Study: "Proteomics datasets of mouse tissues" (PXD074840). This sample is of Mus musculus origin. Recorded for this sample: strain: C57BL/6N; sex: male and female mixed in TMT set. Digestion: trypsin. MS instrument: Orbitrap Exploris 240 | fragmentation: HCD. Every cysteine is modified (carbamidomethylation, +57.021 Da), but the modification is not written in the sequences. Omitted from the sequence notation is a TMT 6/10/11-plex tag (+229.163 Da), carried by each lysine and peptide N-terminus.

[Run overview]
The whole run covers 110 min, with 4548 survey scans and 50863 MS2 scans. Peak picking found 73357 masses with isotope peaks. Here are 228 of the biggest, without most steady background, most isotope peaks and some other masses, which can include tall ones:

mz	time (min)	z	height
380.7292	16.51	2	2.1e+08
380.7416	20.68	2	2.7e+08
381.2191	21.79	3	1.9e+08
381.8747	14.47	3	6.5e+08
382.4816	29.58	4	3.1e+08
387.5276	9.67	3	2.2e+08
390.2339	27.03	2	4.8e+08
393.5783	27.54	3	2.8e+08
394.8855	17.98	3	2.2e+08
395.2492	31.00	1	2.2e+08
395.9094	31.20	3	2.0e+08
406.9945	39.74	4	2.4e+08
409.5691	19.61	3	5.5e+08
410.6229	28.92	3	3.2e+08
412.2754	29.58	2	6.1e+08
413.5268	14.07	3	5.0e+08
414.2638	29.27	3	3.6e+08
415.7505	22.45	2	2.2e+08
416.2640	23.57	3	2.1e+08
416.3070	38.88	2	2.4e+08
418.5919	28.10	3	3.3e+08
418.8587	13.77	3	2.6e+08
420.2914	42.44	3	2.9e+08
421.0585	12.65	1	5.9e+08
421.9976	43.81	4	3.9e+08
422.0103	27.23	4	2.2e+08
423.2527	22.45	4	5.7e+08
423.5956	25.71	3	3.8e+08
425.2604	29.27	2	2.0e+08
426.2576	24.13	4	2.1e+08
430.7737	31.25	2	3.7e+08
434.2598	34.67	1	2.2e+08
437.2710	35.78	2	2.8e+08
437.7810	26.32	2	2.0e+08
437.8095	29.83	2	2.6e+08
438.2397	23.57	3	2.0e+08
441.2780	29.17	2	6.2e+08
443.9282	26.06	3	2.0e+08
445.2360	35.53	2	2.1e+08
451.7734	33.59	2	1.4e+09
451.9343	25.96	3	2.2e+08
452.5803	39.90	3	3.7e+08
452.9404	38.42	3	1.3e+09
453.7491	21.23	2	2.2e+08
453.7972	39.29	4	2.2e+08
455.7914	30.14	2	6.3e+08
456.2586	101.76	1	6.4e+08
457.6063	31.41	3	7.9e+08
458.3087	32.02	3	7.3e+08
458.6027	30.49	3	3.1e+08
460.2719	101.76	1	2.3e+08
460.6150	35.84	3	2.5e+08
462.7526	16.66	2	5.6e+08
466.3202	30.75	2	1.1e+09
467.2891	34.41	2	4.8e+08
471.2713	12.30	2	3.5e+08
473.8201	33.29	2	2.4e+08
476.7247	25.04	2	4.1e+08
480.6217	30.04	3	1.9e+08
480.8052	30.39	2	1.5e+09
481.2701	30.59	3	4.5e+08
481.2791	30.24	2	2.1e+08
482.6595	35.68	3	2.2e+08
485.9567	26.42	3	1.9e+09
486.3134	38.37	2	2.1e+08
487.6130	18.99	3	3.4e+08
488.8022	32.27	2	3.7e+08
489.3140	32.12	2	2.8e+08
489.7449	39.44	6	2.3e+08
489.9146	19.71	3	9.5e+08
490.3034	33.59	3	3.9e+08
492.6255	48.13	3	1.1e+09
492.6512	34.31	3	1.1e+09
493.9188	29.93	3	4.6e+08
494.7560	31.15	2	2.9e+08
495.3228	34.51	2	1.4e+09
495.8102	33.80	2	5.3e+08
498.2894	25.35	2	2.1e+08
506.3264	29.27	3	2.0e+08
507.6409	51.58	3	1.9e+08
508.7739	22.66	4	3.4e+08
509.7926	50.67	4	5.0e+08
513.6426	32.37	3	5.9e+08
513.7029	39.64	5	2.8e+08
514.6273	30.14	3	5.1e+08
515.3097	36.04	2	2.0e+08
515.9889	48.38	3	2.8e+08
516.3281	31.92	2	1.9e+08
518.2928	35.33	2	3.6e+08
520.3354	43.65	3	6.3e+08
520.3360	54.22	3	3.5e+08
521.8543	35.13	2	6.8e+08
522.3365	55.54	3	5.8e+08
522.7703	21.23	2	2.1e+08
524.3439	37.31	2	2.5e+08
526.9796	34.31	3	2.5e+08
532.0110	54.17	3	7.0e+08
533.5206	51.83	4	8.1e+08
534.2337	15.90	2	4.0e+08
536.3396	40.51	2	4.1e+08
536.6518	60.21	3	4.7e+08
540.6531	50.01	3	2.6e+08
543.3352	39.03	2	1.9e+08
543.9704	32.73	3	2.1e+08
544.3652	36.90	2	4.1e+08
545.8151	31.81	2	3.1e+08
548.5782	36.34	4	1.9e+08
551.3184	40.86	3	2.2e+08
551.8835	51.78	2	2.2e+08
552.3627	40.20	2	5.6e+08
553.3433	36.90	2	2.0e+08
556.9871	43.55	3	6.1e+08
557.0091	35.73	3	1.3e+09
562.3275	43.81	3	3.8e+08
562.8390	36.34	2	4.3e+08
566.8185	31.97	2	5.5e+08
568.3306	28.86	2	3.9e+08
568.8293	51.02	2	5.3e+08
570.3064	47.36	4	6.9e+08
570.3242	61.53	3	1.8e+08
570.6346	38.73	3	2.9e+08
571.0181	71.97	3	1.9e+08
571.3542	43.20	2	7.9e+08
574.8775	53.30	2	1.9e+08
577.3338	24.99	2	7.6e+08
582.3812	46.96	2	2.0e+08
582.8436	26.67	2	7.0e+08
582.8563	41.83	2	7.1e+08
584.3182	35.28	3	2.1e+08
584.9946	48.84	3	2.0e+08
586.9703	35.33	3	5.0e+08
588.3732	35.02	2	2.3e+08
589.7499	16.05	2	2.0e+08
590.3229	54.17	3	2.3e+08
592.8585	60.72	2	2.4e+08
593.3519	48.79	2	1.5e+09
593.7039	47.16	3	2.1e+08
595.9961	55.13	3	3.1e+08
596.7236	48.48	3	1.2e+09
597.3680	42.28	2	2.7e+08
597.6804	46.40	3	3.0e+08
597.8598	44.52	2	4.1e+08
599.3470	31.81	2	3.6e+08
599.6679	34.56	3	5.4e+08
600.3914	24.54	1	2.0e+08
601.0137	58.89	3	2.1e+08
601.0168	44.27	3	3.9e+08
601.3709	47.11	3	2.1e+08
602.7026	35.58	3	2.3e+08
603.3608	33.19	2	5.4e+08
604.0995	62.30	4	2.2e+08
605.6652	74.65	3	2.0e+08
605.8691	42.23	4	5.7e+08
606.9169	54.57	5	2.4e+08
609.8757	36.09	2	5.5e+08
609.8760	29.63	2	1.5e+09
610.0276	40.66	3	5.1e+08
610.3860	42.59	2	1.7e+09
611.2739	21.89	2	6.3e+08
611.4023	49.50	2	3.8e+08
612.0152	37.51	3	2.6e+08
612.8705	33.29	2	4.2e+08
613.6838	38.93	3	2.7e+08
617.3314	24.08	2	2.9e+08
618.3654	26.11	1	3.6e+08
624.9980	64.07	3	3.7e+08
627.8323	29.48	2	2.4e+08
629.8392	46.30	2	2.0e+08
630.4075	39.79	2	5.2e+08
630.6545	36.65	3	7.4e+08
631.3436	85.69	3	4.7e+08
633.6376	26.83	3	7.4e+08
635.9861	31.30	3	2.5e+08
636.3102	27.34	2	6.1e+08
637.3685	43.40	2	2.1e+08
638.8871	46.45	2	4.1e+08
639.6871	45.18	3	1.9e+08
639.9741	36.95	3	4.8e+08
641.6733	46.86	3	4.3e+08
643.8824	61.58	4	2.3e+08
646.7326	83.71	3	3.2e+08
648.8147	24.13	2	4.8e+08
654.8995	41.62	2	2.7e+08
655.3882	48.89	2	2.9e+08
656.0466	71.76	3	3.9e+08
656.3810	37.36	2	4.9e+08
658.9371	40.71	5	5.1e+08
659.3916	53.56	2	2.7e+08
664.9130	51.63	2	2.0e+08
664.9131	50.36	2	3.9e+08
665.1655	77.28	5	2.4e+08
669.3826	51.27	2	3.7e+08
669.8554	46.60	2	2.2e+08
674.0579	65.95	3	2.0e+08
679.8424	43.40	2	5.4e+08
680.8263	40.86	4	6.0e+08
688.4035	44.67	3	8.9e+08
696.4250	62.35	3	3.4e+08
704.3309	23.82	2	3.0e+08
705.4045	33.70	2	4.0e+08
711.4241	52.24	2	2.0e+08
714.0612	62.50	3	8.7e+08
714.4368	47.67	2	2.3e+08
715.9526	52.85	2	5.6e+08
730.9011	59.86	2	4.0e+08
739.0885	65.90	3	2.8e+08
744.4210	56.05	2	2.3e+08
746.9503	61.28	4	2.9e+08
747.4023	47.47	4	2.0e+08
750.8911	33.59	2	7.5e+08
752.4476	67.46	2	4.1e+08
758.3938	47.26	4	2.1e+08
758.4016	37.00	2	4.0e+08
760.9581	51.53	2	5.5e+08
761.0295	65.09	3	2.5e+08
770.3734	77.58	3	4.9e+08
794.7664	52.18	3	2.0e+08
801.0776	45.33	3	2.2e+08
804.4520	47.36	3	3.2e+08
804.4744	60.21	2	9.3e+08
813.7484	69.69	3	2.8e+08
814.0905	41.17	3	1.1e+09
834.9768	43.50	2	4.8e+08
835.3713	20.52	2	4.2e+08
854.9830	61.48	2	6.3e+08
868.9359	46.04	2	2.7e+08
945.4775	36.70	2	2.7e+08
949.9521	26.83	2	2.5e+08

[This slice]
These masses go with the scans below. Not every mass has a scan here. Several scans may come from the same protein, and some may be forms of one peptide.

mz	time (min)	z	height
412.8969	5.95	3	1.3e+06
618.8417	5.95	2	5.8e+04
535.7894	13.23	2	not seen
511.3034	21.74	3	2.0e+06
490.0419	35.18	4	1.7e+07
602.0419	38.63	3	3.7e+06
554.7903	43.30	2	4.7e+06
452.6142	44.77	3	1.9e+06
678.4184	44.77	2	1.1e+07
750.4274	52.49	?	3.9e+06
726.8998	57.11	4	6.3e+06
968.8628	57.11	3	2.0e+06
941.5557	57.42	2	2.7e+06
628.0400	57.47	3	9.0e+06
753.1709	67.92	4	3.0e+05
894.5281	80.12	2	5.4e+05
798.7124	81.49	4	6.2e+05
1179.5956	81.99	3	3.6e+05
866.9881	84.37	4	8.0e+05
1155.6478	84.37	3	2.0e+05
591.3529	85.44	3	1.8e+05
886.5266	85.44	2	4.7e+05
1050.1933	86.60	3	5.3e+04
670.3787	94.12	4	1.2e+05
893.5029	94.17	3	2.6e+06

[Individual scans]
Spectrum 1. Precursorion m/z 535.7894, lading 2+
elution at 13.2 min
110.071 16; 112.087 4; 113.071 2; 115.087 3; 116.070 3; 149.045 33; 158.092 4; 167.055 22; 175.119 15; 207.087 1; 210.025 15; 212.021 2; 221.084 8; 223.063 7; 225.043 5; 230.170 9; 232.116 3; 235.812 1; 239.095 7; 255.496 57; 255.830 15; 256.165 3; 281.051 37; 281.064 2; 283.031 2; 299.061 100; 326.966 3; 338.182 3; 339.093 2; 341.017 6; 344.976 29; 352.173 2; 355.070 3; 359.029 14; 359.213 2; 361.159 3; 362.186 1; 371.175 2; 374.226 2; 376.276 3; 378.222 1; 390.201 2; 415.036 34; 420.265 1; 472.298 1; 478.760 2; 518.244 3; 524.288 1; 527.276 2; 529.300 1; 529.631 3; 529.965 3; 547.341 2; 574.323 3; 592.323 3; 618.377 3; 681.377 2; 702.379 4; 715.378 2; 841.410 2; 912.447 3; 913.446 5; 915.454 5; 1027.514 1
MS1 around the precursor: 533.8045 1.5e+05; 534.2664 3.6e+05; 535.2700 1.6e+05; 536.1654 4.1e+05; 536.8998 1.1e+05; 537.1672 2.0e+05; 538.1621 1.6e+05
Fragment assignments:
- y1, 175.119
- y6, 681.377
- b1, 390.201
- b3, 574.323
- b4, 702.379
- y1-NH3, 158.092
- y3-NH3, 352.173
- precursor-NH3++, 527.276
- imm(H), 110.071
- imm(R-NH3), 112.087
- intact tag, 230.170
Match: CLAQHGR [probable]

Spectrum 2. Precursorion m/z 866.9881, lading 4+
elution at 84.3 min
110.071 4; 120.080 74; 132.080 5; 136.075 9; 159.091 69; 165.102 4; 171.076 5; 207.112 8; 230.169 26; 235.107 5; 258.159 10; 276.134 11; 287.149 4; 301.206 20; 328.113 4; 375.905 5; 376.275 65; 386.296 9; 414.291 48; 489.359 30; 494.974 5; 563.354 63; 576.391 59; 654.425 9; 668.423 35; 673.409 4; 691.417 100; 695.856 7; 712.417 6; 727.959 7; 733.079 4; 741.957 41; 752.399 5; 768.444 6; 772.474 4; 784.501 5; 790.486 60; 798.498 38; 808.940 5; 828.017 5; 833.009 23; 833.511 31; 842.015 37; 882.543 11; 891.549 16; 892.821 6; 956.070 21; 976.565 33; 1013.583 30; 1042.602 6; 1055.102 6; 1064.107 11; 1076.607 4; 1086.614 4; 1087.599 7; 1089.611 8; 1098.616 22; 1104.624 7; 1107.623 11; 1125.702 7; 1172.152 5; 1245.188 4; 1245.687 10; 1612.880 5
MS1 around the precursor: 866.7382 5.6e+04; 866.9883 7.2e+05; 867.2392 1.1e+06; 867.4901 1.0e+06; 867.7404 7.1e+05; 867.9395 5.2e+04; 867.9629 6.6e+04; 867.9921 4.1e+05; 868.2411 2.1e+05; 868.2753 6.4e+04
Fragment assignments:
- y1, 376.275
- y2, 489.359
- y3, 576.391
- y4, 691.417
- y5, 790.486
- y6, 976.565
- y7, 1104.624
- b1, 301.206
- b2, 414.291
- b5, 768.444
- b6, 1125.702
- b6++, 563.354
- b8++, 668.423
- b9++, 741.957
- b10++, 798.498
- b11++, 842.015
- b12++, 891.549
- b13++, 956.070
- b14++, 1013.583
- b15++, 1064.107
- b16++, 1107.623
- b18++, 1245.188
- y4-H2O, 673.409
- y5-H2O, 772.474
- y7-H2O, 1086.614
- y7-NH3, 1087.599
- b11-H2O++, 833.009
- b12-H2O++, 882.543
- b15-H2O++, 1055.102
- b16-H2O++, 1098.616
- b17-H2O++, 1172.152
- a2, 386.296
- SF-CO internal, 207.112
- SF internal, 235.107
- FQ internal, 276.134
- PQEK internal, 712.417
- imm(F), 120.080
- imm(W), 159.091
- intact tag, 230.169
- b11-H2O++ iso1, 833.511
- b18++ iso1, 1245.687
Match: AIPQEKPIFLSVEDTSFQWVDSLK [secure]

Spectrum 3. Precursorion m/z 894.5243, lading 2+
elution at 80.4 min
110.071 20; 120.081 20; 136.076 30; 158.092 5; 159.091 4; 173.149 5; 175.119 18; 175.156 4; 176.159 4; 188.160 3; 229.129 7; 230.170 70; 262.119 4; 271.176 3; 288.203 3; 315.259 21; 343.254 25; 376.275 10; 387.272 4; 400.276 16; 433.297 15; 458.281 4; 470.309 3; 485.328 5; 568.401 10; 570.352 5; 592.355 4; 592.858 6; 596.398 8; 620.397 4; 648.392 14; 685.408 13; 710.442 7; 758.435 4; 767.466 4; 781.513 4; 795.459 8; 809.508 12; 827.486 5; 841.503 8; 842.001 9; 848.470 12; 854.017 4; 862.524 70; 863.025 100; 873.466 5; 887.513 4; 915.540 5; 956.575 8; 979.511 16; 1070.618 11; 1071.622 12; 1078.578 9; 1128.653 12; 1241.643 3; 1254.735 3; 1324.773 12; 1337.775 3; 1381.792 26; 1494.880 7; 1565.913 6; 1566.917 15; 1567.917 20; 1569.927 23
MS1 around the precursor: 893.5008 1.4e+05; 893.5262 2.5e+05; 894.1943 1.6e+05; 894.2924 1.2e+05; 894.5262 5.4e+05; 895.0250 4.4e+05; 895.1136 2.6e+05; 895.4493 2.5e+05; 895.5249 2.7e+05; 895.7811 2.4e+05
Fragment assignments:
- y1, 175.119
- y2, 288.203
- y3, 387.272
- b1, 343.254
- b2, 400.276
- b4, 596.398
- b6, 710.442
- b7, 809.508
- b8, 956.575
- b9, 1070.618
- b11, 1254.735
- y1-NH3, 158.092
- y2-NH3, 271.176
- y4-CH4SO, 470.309
- y8-CH4SO, 915.540
- y11-CH4SO, 1128.653
- y13-CH4SO, 1324.773
- y14-CH4SO, 1381.792
- b12-CH4SO, 1337.775
- a1, 315.259
- a4, 568.401
- a7, 781.513
- precursor-CH4SO++, 862.524
- imm(F), 120.081
- intact tag, 230.170
- precursor-CH4SO++ iso1, 863.025
- b9 iso1, 1071.622
Match: LGPVGGVFNLAM(ox)VLR [secure]

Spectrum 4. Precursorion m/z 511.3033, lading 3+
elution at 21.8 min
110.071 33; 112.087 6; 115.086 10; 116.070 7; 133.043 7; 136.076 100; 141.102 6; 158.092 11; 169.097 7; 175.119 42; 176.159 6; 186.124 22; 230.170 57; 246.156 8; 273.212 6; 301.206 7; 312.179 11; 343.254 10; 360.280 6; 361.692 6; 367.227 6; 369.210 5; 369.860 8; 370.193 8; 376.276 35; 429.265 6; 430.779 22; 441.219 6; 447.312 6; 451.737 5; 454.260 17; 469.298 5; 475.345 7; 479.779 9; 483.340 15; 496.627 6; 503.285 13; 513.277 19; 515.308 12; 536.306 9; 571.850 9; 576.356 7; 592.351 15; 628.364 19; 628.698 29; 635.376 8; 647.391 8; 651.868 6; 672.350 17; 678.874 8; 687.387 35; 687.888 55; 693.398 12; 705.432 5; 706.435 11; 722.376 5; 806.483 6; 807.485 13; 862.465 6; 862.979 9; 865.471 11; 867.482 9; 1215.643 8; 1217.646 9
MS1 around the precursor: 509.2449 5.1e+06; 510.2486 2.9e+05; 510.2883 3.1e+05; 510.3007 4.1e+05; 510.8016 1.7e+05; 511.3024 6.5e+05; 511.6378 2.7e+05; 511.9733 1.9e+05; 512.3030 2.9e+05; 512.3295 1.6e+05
Fragment assignments:
- y1, 175.119
- y5++, 430.779
- b1, 301.206
- b2, 429.265
- b4, 672.350
- b5++, 515.308
- b6++, 571.850
- y1-NH3, 158.092
- y6-NH3++, 479.779
- a1, 273.212
- imm(R-NH3), 112.087
- intact tag, 230.170
Match: AQQDKLNTR [secure]

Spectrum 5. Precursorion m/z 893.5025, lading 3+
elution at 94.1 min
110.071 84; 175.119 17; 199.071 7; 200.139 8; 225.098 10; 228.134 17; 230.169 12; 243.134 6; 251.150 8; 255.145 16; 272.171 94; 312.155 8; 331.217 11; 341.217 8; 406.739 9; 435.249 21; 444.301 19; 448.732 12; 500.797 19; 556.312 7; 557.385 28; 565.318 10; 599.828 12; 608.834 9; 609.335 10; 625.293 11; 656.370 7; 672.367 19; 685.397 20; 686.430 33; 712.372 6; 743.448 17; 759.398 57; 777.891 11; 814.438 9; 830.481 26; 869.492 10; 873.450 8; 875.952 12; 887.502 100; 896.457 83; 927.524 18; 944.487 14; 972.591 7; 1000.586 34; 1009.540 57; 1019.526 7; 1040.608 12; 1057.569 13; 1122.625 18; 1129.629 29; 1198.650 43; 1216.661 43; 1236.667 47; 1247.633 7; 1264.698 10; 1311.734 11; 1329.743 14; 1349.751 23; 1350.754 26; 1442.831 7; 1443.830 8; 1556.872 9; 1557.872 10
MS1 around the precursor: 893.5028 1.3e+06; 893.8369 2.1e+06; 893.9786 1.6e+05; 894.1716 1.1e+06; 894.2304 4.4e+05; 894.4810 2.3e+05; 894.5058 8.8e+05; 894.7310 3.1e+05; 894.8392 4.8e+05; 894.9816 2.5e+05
Fragment assignments:
- y1, 175.119
- y2, 272.171
- y6, 672.367
- y7, 759.398
- y8, 896.457
- y8++, 448.732
- y9, 1009.540
- y10, 1122.625
- y11, 1236.667
- y12, 1349.751
- b1, 331.217
- b2, 444.301
- b3, 557.385
- b4, 686.430
- b5, 743.448
- b6, 830.481
- b7, 887.502
- b8, 1000.586
- b9, 1129.629
- b10, 1216.661
- b11, 1329.743
- b12, 1442.831
- b13, 1556.872
- y2-NH3, 255.145
- b7-H2O, 869.492
- b10-H2O, 1198.650
- b11-H2O, 1311.734
- a8, 972.591
- IN-CO internal, 200.139
- HS internal, 225.098
- IN internal, 228.134
- LE internal, 243.134
- IH internal, 251.150
- IIN internal, 341.217
- imm(H), 110.071
- intact tag, 230.169
- y12 iso1, 1350.754
- b12 iso1, 1443.830
- b13 iso1, 1557.872
Match: TLLEGSGLESIINIIHSSLAEPR [secure]
Likely interfering peptide: EGISQEALHTQMLTAVQEISHLIEPLASAAR (4+, m/z 893.98): y7 685.397, y8 814.438, b6 873.450, y9 927.524, b7 944.487, y10 1040.608, b8 1057.569, y12 1264.698

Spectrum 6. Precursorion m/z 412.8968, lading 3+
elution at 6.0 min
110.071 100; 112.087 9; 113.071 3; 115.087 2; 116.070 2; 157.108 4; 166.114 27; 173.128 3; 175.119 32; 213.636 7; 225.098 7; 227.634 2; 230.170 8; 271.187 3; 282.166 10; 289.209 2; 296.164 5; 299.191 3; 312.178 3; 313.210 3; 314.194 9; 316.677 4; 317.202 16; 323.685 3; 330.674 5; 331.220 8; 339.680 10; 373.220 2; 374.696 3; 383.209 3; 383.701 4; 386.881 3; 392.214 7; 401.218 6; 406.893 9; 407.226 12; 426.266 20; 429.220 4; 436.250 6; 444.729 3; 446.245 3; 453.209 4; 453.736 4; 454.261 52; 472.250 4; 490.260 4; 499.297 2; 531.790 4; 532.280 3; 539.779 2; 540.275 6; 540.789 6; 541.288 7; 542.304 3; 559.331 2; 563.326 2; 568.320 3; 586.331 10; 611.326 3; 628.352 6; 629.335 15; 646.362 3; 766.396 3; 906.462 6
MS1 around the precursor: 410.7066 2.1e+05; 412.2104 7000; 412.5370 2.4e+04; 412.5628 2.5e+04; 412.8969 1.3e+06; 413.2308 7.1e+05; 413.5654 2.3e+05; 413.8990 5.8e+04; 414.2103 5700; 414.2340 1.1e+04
Fragment assignments:
- y1, 175.119
- y2, 331.220
- y2++, 166.114
- y3, 446.245
- y4, 559.331
- y5, 646.362
- y5++, 323.685
- y6++, 392.214
- b1, 317.202
- b2, 454.261
- b2++, 227.634
- b3++, 296.164
- b4++, 339.680
- b6, 906.462
- b6++, 453.736
- b7++, 531.790
- y1-H2O, 157.108
- y2-H2O, 313.210
- y2-NH3, 314.194
- y3-NH3, 429.220
- y4-NH3, 542.304
- y5-H2O, 628.352
- y5-NH3, 629.335
- y6-NH3, 766.396
- y6-H2O++, 383.209
- y6-NH3++, 383.701
- b2-H2O, 436.250
- b4-H2O++, 330.674
- b6-H2O++, 444.729
- a1, 289.209
- a2, 426.266
- a3, 563.326
- precursor-H2O+++, 406.893
- HS internal, 225.098
- HSLD internal, 453.209
- SLDR internal, 472.250
- imm(H), 110.071
- imm(R-NH3), 112.087
- intact tag, 230.170
- precursor-H2O+++ iso1, 407.226
Match: SHHSLDRR [secure]

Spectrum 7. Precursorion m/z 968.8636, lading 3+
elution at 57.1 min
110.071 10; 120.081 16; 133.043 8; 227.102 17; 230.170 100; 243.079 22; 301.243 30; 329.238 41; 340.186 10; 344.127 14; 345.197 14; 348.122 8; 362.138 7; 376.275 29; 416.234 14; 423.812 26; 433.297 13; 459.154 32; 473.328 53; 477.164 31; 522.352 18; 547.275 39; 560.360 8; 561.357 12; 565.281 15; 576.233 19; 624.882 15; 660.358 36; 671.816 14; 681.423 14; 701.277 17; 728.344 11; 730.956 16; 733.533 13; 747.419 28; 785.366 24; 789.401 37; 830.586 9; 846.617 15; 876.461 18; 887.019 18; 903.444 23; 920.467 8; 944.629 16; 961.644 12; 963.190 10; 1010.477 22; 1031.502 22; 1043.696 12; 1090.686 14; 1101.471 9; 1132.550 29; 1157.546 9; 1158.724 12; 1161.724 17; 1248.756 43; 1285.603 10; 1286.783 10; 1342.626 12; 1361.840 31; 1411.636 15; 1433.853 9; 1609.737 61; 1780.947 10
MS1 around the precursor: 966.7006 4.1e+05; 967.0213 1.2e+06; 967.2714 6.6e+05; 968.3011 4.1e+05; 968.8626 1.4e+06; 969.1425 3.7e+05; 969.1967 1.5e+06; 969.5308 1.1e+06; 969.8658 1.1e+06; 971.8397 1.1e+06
Fragment assignments:
- y1, 376.275
- y2, 473.328
- y3, 830.586
- y4, 944.629
- y5, 1043.696
- y5++, 522.352
- y6, 1158.724
- y7, 1286.783
- y8, 1433.853
- y11++, 887.019
- b1, 345.197
- b2, 416.234
- b3, 547.275
- b4, 660.358
- b5, 789.401
- b6, 903.444
- b7, 1031.502
- b8, 1132.550
- precursor-NH3+++, 963.190
- PEL internal, 340.186
- imm(F), 120.081
- intact tag, 230.170
Match: DAMLENQTPELFQDVNKPK [secure]
Likely interfering peptide: GYDYGPQFQGICEATLEGEQGK (3+, m/z 969.14): y2 433.297, y3 561.357, b3 565.281, b4 728.344, y5 747.419, b5 785.366, y6 876.461, b7 1010.477, b8 1157.546, b9 1285.603, b10 1342.626

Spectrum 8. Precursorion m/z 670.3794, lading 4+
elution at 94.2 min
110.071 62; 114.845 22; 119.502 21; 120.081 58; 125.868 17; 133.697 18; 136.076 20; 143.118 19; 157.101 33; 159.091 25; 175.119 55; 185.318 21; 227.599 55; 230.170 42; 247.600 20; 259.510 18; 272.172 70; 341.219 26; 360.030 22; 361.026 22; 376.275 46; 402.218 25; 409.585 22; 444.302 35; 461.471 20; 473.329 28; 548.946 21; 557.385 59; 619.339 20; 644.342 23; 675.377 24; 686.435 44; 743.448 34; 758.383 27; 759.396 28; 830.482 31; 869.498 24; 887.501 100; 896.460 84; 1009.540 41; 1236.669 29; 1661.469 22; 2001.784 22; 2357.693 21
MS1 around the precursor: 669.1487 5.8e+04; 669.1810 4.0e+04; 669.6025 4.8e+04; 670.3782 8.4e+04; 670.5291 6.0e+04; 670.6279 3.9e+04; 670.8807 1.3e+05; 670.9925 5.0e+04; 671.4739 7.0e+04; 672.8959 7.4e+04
Same neutral mass as scan 5, at another charge and at about the same time. The peaks in common include scan 5's b6, b7, y1, y2, y7, y8, y9 and y11.
Fragment assignments:
- y1, 175.119
- y2, 272.172
- y7, 759.396
- y8, 896.460
- y9, 1009.540
- y11, 1236.669
- y12++, 675.377
- b2, 444.302
- b3, 557.385
- b4, 686.435
- b5, 743.448
- b6, 830.482
- b7, 887.501
- b7-H2O, 869.498
- IIN internal, 341.219
- imm(H), 110.071
- intact tag, 230.170
Match: TLLEGSGLESIINIIHSSLAEPR [secure]

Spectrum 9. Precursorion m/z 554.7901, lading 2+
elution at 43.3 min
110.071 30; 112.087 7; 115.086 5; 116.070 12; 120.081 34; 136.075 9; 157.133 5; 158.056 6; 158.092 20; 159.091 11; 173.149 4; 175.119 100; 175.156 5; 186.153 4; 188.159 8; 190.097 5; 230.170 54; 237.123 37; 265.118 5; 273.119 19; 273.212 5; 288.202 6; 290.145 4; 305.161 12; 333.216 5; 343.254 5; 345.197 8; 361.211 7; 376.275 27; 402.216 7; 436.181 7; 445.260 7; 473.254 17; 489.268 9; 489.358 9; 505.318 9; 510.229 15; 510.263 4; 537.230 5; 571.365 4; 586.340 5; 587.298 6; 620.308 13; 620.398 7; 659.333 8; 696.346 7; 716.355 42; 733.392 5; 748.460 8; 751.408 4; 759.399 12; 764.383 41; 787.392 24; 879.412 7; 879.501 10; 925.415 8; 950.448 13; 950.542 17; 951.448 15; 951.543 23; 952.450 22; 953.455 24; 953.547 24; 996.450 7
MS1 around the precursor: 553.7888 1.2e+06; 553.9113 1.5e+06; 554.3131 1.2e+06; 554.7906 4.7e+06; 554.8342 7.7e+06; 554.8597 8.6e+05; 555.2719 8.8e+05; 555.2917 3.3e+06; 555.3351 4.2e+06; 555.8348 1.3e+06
Fragment assignments:
- y1, 175.119
- y7, 764.383
- b1, 345.197
- b2, 402.216
- b3, 473.254
- b4, 659.333
- b5, 716.355
- b6, 787.392
- y1-NH3, 158.092
- y2-NH3, 305.161
- a3, 445.260
- a6, 759.399
- imm(R-NH3), 112.087
- imm(F), 120.081
- imm(W), 159.091
- intact tag, 230.170
Match: DGAWGAFR [secure]

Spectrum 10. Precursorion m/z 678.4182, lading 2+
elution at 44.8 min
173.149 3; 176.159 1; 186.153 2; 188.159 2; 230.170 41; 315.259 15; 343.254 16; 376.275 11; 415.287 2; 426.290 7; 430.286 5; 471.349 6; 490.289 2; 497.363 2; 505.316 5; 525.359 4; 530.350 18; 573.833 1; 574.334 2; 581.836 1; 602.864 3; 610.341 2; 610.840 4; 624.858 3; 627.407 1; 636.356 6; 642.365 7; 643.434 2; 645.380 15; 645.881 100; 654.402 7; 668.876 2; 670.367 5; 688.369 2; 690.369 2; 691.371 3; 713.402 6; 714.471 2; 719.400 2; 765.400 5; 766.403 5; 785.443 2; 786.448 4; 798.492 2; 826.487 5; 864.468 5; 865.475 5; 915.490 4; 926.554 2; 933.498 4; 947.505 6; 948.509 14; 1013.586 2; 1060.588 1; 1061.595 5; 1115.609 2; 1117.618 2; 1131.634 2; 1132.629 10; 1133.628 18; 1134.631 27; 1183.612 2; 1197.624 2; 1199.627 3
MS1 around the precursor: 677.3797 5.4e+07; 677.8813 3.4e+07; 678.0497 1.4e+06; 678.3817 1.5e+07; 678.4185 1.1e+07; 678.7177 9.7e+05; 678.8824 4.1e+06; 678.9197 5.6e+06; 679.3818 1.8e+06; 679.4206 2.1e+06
Fragment assignments:
- y1, 376.275
- y3, 530.350
- y4, 643.434
- y5, 714.471
- y7, 926.554
- y8, 1013.586
- b1, 343.254
- b2, 430.286
- b4, 642.365
- b5, 713.402
- b6, 826.487
- y2-H2O, 415.287
- a1, 315.259
- a6, 798.492
- intact tag, 230.170
Match: LSPDAIPGK [secure]

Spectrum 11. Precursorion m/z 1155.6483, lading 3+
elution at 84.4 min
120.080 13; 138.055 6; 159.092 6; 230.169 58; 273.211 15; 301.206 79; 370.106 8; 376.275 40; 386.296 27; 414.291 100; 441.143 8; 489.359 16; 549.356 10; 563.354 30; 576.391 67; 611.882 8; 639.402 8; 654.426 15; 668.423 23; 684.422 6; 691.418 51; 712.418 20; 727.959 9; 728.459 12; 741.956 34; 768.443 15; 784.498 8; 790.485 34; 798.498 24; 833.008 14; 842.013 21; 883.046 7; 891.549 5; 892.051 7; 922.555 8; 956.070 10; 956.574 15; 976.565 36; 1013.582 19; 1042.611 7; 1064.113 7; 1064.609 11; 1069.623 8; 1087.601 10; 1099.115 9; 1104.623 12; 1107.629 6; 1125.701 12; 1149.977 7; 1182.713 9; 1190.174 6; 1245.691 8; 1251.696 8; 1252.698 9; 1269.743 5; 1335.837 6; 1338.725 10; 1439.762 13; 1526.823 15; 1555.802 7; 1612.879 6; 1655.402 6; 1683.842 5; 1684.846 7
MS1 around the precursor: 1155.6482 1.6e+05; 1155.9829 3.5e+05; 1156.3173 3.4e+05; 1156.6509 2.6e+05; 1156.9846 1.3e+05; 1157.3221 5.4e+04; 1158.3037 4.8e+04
Same neutral mass as scan 2, in a different charge state and at about the same time. Recurring here: scan 2's b16++, y1, y2, y3, y4, y5, y6 and y7.
Fragment assignments:
- y1, 376.275
- y2, 489.359
- y3, 576.391
- y4, 691.418
- y5, 790.485
- y6, 976.565
- y7, 1104.623
- y8, 1251.696
- y9, 1338.725
- y10, 1439.762
- y12, 1683.842
- b1, 301.206
- b2, 414.291
- b4, 639.402
- b5, 768.443
- b6, 1125.701
- b6++, 563.354
- b7++, 611.882
- b8, 1335.837
- b8++, 668.423
- b9++, 741.956
- b10++, 798.498
- b11++, 842.013
- b12++, 891.549
- b13++, 956.070
- b14++, 1013.582
- b15++, 1064.113
- b16++, 1107.629
- y7-NH3, 1087.601
- b11-H2O++, 833.008
- b16-NH3++, 1099.115
- a1, 273.211
- a2, 386.296
- precursor-NH3+++, 1149.977
- PQEK internal, 712.418
- PQEKPI internal, 922.555
- imm(F), 120.080
- imm(W), 159.092
- intact tag, 230.169
- b12++ iso1, 892.051
- b13++ iso1, 956.574
- b15++ iso1, 1064.609
- y8 iso1, 1252.698
- y12 iso1, 1684.846
Match: AIPQEKPIFLSVEDTSFQWVDSLK [secure]

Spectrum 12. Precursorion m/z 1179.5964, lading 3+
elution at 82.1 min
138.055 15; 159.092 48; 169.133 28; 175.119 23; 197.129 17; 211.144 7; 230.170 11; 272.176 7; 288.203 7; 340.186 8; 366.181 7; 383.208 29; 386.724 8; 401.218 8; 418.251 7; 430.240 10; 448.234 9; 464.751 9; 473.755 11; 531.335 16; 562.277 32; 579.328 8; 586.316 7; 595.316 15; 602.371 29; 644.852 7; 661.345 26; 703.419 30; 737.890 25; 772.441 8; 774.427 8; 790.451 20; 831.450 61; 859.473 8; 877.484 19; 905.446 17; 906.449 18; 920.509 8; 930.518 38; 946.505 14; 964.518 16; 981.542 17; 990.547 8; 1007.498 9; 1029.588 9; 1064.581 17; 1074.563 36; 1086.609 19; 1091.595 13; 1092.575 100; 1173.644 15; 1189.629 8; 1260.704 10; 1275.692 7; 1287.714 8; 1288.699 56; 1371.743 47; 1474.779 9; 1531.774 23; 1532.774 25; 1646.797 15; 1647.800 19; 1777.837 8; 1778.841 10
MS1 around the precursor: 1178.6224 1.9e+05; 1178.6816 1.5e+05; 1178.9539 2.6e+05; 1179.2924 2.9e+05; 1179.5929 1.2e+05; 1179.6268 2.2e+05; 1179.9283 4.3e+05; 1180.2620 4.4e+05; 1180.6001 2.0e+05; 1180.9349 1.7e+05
Fragment assignments:
- y1, 175.119
- y2, 288.203
- y3, 448.234
- y4, 562.277
- y5, 661.345
- y6, 774.427
- y7, 831.450
- y8, 930.518
- y9, 1029.588
- y10, 1086.609
- y11, 1173.644
- y13, 1371.743
- y14, 1531.774
- y15, 1646.797
- y16, 1777.837
- b2, 418.251
- b3, 531.335
- b4, 602.371
- b5, 703.419
- b6, 790.451
- b7, 877.484
- b8, 964.518
- b9, 1092.575
- b10, 1189.629
- b11, 1288.699
- b12, 1474.779
- b6-H2O, 772.441
- b7-H2O, 859.473
- b8-H2O, 946.505
- b9-H2O, 1074.563
- a9, 1064.581
- a11, 1260.704
- PV-CO internal, 169.133
- PV internal, 197.129
- PVW internal, 383.208
- WLT internal, 401.218
- imm(W), 159.092
- intact tag, 230.170
- y14 iso1, 1532.774
- y15 iso1, 1647.800
- y16 iso1, 1778.841
Match: STLATSSSQPVWLTAMDCPTSGVVGLVNCLR [secure]

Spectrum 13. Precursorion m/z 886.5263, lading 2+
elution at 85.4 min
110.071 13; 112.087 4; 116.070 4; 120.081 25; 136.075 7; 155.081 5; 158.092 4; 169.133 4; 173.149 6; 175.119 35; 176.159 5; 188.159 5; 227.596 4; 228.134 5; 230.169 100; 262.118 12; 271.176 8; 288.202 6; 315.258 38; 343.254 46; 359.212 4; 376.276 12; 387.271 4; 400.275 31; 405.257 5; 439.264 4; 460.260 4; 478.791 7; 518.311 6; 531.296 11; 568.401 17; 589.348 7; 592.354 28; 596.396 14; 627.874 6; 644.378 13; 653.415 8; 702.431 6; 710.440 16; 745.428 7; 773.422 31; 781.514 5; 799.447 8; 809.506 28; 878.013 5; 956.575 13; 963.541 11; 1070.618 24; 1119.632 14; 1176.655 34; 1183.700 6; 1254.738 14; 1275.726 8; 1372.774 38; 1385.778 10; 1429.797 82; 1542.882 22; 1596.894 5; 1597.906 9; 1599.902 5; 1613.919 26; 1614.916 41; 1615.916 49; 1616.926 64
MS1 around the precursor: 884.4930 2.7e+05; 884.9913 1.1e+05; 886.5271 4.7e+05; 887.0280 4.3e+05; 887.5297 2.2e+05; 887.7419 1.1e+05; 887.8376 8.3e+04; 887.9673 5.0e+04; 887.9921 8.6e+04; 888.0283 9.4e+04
Compared with scan 3, this peptide measures about 16.00 Da lighter. The peaks in common include that scan's b6, b7, b8, b9, b11, y1, y2 and y3.
Fragment assignments:
- y1, 175.119
- y2, 288.202
- y3, 387.271
- y4, 518.311
- y5, 589.348
- y6, 702.431
- y8, 963.541
- y10, 1119.632
- y11, 1176.655
- y12, 1275.726
- y13, 1372.774
- y14, 1429.797
- b1, 343.254
- b2, 400.275
- b4, 596.396
- b5, 653.415
- b6, 710.440
- b7, 809.506
- b8, 956.575
- b9, 1070.618
- b10, 1183.700
- b11, 1254.738
- b12, 1385.778
- y1-NH3, 158.092
- y2-NH3, 271.176
- y7-NH3, 799.447
- a1, 315.258
- a4, 568.401
- a7, 781.514
- precursor-NH3++, 878.013
- GP internal, 155.081
- NL internal, 228.134
- FN internal, 262.118
- imm(R-NH3), 112.087
- imm(F), 120.081
- intact tag, 230.169
Match: LGPVGGVFNLAMVLR [secure]

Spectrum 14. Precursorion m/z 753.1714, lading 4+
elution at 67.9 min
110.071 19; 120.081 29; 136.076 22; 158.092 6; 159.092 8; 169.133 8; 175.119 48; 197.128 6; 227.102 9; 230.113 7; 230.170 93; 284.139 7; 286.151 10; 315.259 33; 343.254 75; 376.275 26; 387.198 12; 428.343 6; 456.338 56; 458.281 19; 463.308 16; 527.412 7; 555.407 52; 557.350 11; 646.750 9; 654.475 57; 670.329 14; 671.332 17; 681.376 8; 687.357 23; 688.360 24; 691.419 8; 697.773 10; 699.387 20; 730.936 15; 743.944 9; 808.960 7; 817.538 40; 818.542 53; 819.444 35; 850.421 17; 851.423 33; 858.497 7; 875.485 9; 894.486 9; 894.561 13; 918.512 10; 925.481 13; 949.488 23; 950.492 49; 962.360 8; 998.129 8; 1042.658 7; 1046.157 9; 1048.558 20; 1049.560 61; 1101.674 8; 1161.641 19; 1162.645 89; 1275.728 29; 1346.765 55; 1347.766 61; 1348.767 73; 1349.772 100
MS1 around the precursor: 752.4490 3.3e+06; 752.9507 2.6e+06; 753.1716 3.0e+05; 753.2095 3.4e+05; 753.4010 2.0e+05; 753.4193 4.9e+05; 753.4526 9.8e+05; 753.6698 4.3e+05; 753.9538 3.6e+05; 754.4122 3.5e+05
Fragment assignments:
- y1, 175.119
- y7, 894.486
- y11++, 808.960
- y12++, 858.497
- b1, 343.254
- b2, 458.281
- b5, 699.387
- b7, 925.481
- y1-NH3, 158.092
- b5-H2O, 681.376
- a1, 315.259
- imm(H), 110.071
- imm(Y), 136.076
- intact tag, 230.170
Match: LDPGSPELQQVLKHDLVMNVYR [probable]
Likely interfering peptide: LLVVYPWTQR (2+, m/z 752.45): b2 456.338, b3 555.407, b4 654.475, y5 687.357, b5 817.538, y6 850.421, y7 949.488, y8 1048.558, y9 1161.641

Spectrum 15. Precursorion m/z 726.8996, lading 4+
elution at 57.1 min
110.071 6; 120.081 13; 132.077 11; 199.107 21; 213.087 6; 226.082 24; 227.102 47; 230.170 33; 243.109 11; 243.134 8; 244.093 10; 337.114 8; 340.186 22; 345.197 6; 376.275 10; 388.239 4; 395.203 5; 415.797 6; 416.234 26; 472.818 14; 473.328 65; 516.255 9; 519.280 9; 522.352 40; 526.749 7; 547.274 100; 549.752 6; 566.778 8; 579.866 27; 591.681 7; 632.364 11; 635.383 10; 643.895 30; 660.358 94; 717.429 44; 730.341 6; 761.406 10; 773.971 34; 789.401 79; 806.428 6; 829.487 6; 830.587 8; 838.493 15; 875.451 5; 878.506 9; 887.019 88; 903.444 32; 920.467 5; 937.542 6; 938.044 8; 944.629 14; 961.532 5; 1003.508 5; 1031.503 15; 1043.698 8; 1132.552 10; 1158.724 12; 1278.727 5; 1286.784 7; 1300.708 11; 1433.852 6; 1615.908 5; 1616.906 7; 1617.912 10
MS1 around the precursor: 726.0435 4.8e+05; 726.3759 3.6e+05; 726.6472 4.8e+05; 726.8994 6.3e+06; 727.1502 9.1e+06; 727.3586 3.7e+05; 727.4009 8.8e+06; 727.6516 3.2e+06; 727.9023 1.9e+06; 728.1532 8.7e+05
The same neutral mass as scan 7, at another charge and at about the same time. Shared peaks include that scan's y3, y4, y5, y5++, y6, y7, y8 and y11++.
Fragment assignments:
- y1, 376.275
- y2, 473.328
- y3, 830.587
- y3++, 415.797
- y4, 944.629
- y4++, 472.818
- y5, 1043.698
- y5++, 522.352
- y6, 1158.724
- y6++, 579.866
- y7, 1286.784
- y7++, 643.895
- y8, 1433.852
- y8++, 717.429
- y9++, 773.971
- y10++, 838.493
- y11++, 887.019
- y11+++, 591.681
- y12++, 937.542
- b1, 345.197
- b2, 416.234
- b3, 547.274
- b4, 660.358
- b5, 789.401
- b6, 903.444
- b7, 1031.503
- b8, 1132.552
- y7-NH3++, 635.383
- y10-H2O++, 829.487
- y11-NH3++, 878.506
- a2, 388.239
- a3, 519.280
- a4, 632.364
- a5, 761.406
- a6, 875.451
- a7, 1003.508
- TP internal, 199.107
- EN-H2O internal, 226.082
- PE internal, 227.102
- NQ internal, 243.109
- LE internal, 243.134
- EN internal, 244.093
- PEL internal, 340.186
- PELFQD internal, 730.341
- imm(F), 120.081
- intact tag, 230.170
- y12++ iso1, 938.044
Match: DAMLENQTPELFQDVNKPK [secure]

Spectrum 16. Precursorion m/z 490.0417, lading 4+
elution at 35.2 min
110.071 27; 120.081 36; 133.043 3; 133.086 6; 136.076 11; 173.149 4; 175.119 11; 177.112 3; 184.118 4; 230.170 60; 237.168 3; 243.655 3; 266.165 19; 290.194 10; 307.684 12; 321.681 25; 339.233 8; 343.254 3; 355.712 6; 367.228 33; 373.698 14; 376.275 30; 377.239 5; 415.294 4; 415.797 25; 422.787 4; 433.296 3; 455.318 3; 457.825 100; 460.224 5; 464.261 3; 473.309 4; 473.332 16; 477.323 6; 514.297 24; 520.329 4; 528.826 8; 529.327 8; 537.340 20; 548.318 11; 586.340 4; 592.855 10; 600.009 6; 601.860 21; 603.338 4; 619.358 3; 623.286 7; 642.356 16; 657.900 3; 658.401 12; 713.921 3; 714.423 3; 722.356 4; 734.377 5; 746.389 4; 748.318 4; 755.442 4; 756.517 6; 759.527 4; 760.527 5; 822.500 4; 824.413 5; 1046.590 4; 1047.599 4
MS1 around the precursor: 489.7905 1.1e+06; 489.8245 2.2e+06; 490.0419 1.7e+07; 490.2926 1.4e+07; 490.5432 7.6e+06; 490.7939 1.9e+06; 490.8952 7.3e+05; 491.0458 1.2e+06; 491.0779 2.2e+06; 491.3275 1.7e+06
Fragment assignments:
- y1, 376.275
- y2, 473.332
- y2++, 237.168
- y3++, 415.797
- y4++, 473.309
- y5++, 537.340
- y6++, 601.860
- y7++, 658.401
- b1, 367.228
- b1++, 184.118
- b2, 514.297
- b3, 642.356
- b3++, 321.681
- b4, 755.442
- y2-H2O, 455.318
- y5-NH3++, 528.826
- y6-H2O++, 592.855
- y8-NH3++, 713.921
- a1, 339.233
- imm(H), 110.071
- imm(F), 120.081
- intact tag, 230.170
- y5-NH3++ iso1, 529.327
- y8-NH3++ iso1, 714.423
Match: HFQLEQDKPK [secure]

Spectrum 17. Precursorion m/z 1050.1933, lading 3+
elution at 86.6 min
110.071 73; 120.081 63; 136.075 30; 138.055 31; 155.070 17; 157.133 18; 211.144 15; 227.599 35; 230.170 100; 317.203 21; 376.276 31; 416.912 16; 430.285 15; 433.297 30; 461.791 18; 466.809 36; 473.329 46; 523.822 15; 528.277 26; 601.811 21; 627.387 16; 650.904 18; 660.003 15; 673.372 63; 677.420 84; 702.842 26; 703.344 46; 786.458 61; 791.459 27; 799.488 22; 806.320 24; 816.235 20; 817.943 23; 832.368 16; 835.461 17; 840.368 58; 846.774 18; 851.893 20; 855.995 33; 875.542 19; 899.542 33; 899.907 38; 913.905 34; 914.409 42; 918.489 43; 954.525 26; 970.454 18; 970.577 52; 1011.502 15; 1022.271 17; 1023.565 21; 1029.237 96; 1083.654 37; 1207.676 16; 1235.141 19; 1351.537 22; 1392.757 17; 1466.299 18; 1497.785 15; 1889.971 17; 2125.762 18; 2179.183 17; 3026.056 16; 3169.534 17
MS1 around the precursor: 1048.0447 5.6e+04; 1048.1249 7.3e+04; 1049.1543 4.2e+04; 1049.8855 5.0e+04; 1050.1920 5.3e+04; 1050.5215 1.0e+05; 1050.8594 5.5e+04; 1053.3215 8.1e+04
Fragment assignments:
- y1, 376.276
- y2, 433.297
- y4, 677.420
- y5, 791.459
- y6, 954.525
- b6, 918.489
- b7++, 528.277
- b8++, 601.811
- b10++, 702.842
- b12++, 840.368
- b13++, 913.905
- b14++, 970.454
- imm(H), 110.071
- imm(F), 120.081
- imm(Y), 136.075
- intact tag, 230.170
- b13++ iso1, 914.409
Match: VNNVFDHFSDCDFLAALYNPFGK [secure]

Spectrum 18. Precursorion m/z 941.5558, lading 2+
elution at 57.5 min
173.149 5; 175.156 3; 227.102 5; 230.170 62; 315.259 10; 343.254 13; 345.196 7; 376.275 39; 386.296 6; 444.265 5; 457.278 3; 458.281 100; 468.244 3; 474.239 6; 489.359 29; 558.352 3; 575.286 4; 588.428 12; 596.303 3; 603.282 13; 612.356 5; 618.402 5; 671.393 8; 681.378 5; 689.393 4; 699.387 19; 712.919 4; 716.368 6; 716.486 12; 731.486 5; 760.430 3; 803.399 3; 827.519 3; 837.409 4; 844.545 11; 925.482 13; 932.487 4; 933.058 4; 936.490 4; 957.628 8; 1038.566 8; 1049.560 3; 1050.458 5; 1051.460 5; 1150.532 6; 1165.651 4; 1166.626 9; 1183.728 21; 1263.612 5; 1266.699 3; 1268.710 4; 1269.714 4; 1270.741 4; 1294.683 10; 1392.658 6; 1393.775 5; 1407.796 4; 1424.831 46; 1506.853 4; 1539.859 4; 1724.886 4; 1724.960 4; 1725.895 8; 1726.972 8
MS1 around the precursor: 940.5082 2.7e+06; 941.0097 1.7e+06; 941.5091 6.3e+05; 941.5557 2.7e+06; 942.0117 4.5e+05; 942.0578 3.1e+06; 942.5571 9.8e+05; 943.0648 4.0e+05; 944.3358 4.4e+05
Relative to scan 14, the neutral mass is about 1127.56 Da lighter. Recurring here: scan 14's b1, b2, b5 and b7.
Fragment assignments:
- y1, 376.275
- y2, 489.359
- y3, 588.428
- y4, 716.486
- y5, 844.545
- y6, 957.628
- y8, 1183.728
- y11, 1424.831
- y11++, 712.919
- y12, 1539.859
- b1, 343.254
- b2, 458.281
- b4, 612.356
- b5, 699.387
- b7, 925.482
- b8, 1038.566
- b9, 1166.626
- b10, 1294.683
- y5-NH3, 827.519
- y11-NH3, 1407.796
- b5-H2O, 681.378
- a1, 315.259
- a5, 671.393
- PE internal, 227.102
- PELQ internal, 468.244
- PELQQ internal, 596.303
- intact tag, 230.170
Match: LDPGSPELQQVLK [secure]
Likely interfering peptide: DEELSCSVLELK (2+, m/z 940.51): b2 474.239, b3 603.282, y3 618.402, b4 716.368, y4 731.486, b5 803.399, b7 1050.458

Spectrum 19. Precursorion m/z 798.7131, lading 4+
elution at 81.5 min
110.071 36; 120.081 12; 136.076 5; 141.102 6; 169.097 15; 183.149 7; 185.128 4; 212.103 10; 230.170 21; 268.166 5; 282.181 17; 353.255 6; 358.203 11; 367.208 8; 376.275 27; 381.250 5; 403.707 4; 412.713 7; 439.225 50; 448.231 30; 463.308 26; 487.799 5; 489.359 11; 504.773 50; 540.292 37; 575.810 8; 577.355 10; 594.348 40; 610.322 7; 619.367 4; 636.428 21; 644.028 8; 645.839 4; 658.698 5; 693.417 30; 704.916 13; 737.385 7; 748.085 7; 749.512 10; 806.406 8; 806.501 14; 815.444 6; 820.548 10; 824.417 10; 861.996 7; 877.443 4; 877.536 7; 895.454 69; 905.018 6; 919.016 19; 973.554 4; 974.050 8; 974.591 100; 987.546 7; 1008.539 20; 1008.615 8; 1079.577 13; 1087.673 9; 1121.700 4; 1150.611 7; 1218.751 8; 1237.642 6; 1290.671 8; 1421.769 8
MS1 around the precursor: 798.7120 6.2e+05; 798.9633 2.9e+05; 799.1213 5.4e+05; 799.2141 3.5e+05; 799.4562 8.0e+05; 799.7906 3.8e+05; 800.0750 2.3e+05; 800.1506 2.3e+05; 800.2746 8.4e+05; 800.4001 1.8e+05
Fragment assignments:
- y1, 376.275
- y2, 489.359
- y3, 636.428
- y4, 749.512
- y5, 820.548
- y7, 1008.615
- y8, 1121.700
- y9, 1218.751
- b3, 619.367
- b8++, 704.916
- b11++, 861.996
- b12++, 919.016
- b13++, 987.546
- b13+++, 658.698
- PLG internal, 268.166
- imm(H), 110.071
- imm(F), 120.081
- intact tag, 230.170
Match: FLEIGKFDLSNNHPLGMAIFLK [secure]
Likely interfering peptide: YAICSALAASALPALVMSK (3+, m/z 799.12): y2 463.308, b3 577.355, y3 594.348, y4 693.417, b4 737.385, y5 806.501, b5 824.417, y6 877.536, b6 895.454, y7 974.591, b7 1008.539, b8 1079.577, y8 1087.673, b9 1150.611, b10 1237.642, b12 1421.769

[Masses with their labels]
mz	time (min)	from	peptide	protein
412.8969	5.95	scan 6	SHHSLDRR	Fasn
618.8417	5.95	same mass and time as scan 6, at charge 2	SHHSLDRR	Fasn
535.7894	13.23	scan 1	CLAQHGR	Fasn
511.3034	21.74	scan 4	AQQDKLNTR	Sptbn1
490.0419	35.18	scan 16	HFQLEQDKPK	Fasn
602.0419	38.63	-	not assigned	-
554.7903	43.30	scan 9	DGAWGAFR	Fasn
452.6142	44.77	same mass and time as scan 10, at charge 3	LSPDAIPGK	Fasn
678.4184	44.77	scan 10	LSPDAIPGK	Fasn
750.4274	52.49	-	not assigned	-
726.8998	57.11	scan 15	DAMLENQTPELFQDVNKPK	Fasn
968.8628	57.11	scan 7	DAMLENQTPELFQDVNKPK	Fasn
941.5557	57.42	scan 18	LDPGSPELQQVLK	Fasn
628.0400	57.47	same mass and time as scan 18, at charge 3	LDPGSPELQQVLK	Fasn
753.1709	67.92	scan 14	LDPGSPELQQVLKHDLVMNVYR	Fasn
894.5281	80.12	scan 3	LGPVGGVFNLAM(ox)VLR	Fasn
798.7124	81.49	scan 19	FLEIGKFDLSNNHPLGMAIFLK	Fasn
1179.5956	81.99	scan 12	STLATSSSQPVWLTAMDCPTSGVVGLVNCLR	Fasn
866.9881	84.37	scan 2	AIPQEKPIFLSVEDTSFQWVDSLK	Fasn
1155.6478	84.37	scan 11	AIPQEKPIFLSVEDTSFQWVDSLK	Fasn
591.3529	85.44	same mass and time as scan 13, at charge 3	LGPVGGVFNLAMVLR	Fasn
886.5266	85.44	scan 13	LGPVGGVFNLAMVLR	Fasn
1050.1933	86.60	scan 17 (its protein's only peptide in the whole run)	VNNVFDHFSDCDFLAALYNPFGK	Tnfaip8 (rests on one peptide)
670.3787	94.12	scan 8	TLLEGSGLESIINIIHSSLAEPR	Fasn
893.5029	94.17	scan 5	TLLEGSGLESIINIIHSSLAEPR	Fasn

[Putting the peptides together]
- Scans 1, 2, 3, 5, 6, 7, 8, 9, 10, 11, 12, 13, 14, 15, 16, 18 and 19: 13 peptides of Fatty acid synthase (Fasn, P19096). These scans cover residues 1400-1454, 1479-1518, 1576-1584, 1752-1780, 1955-1988, 2400-2407 and 2476-2498 of its 2504 residues.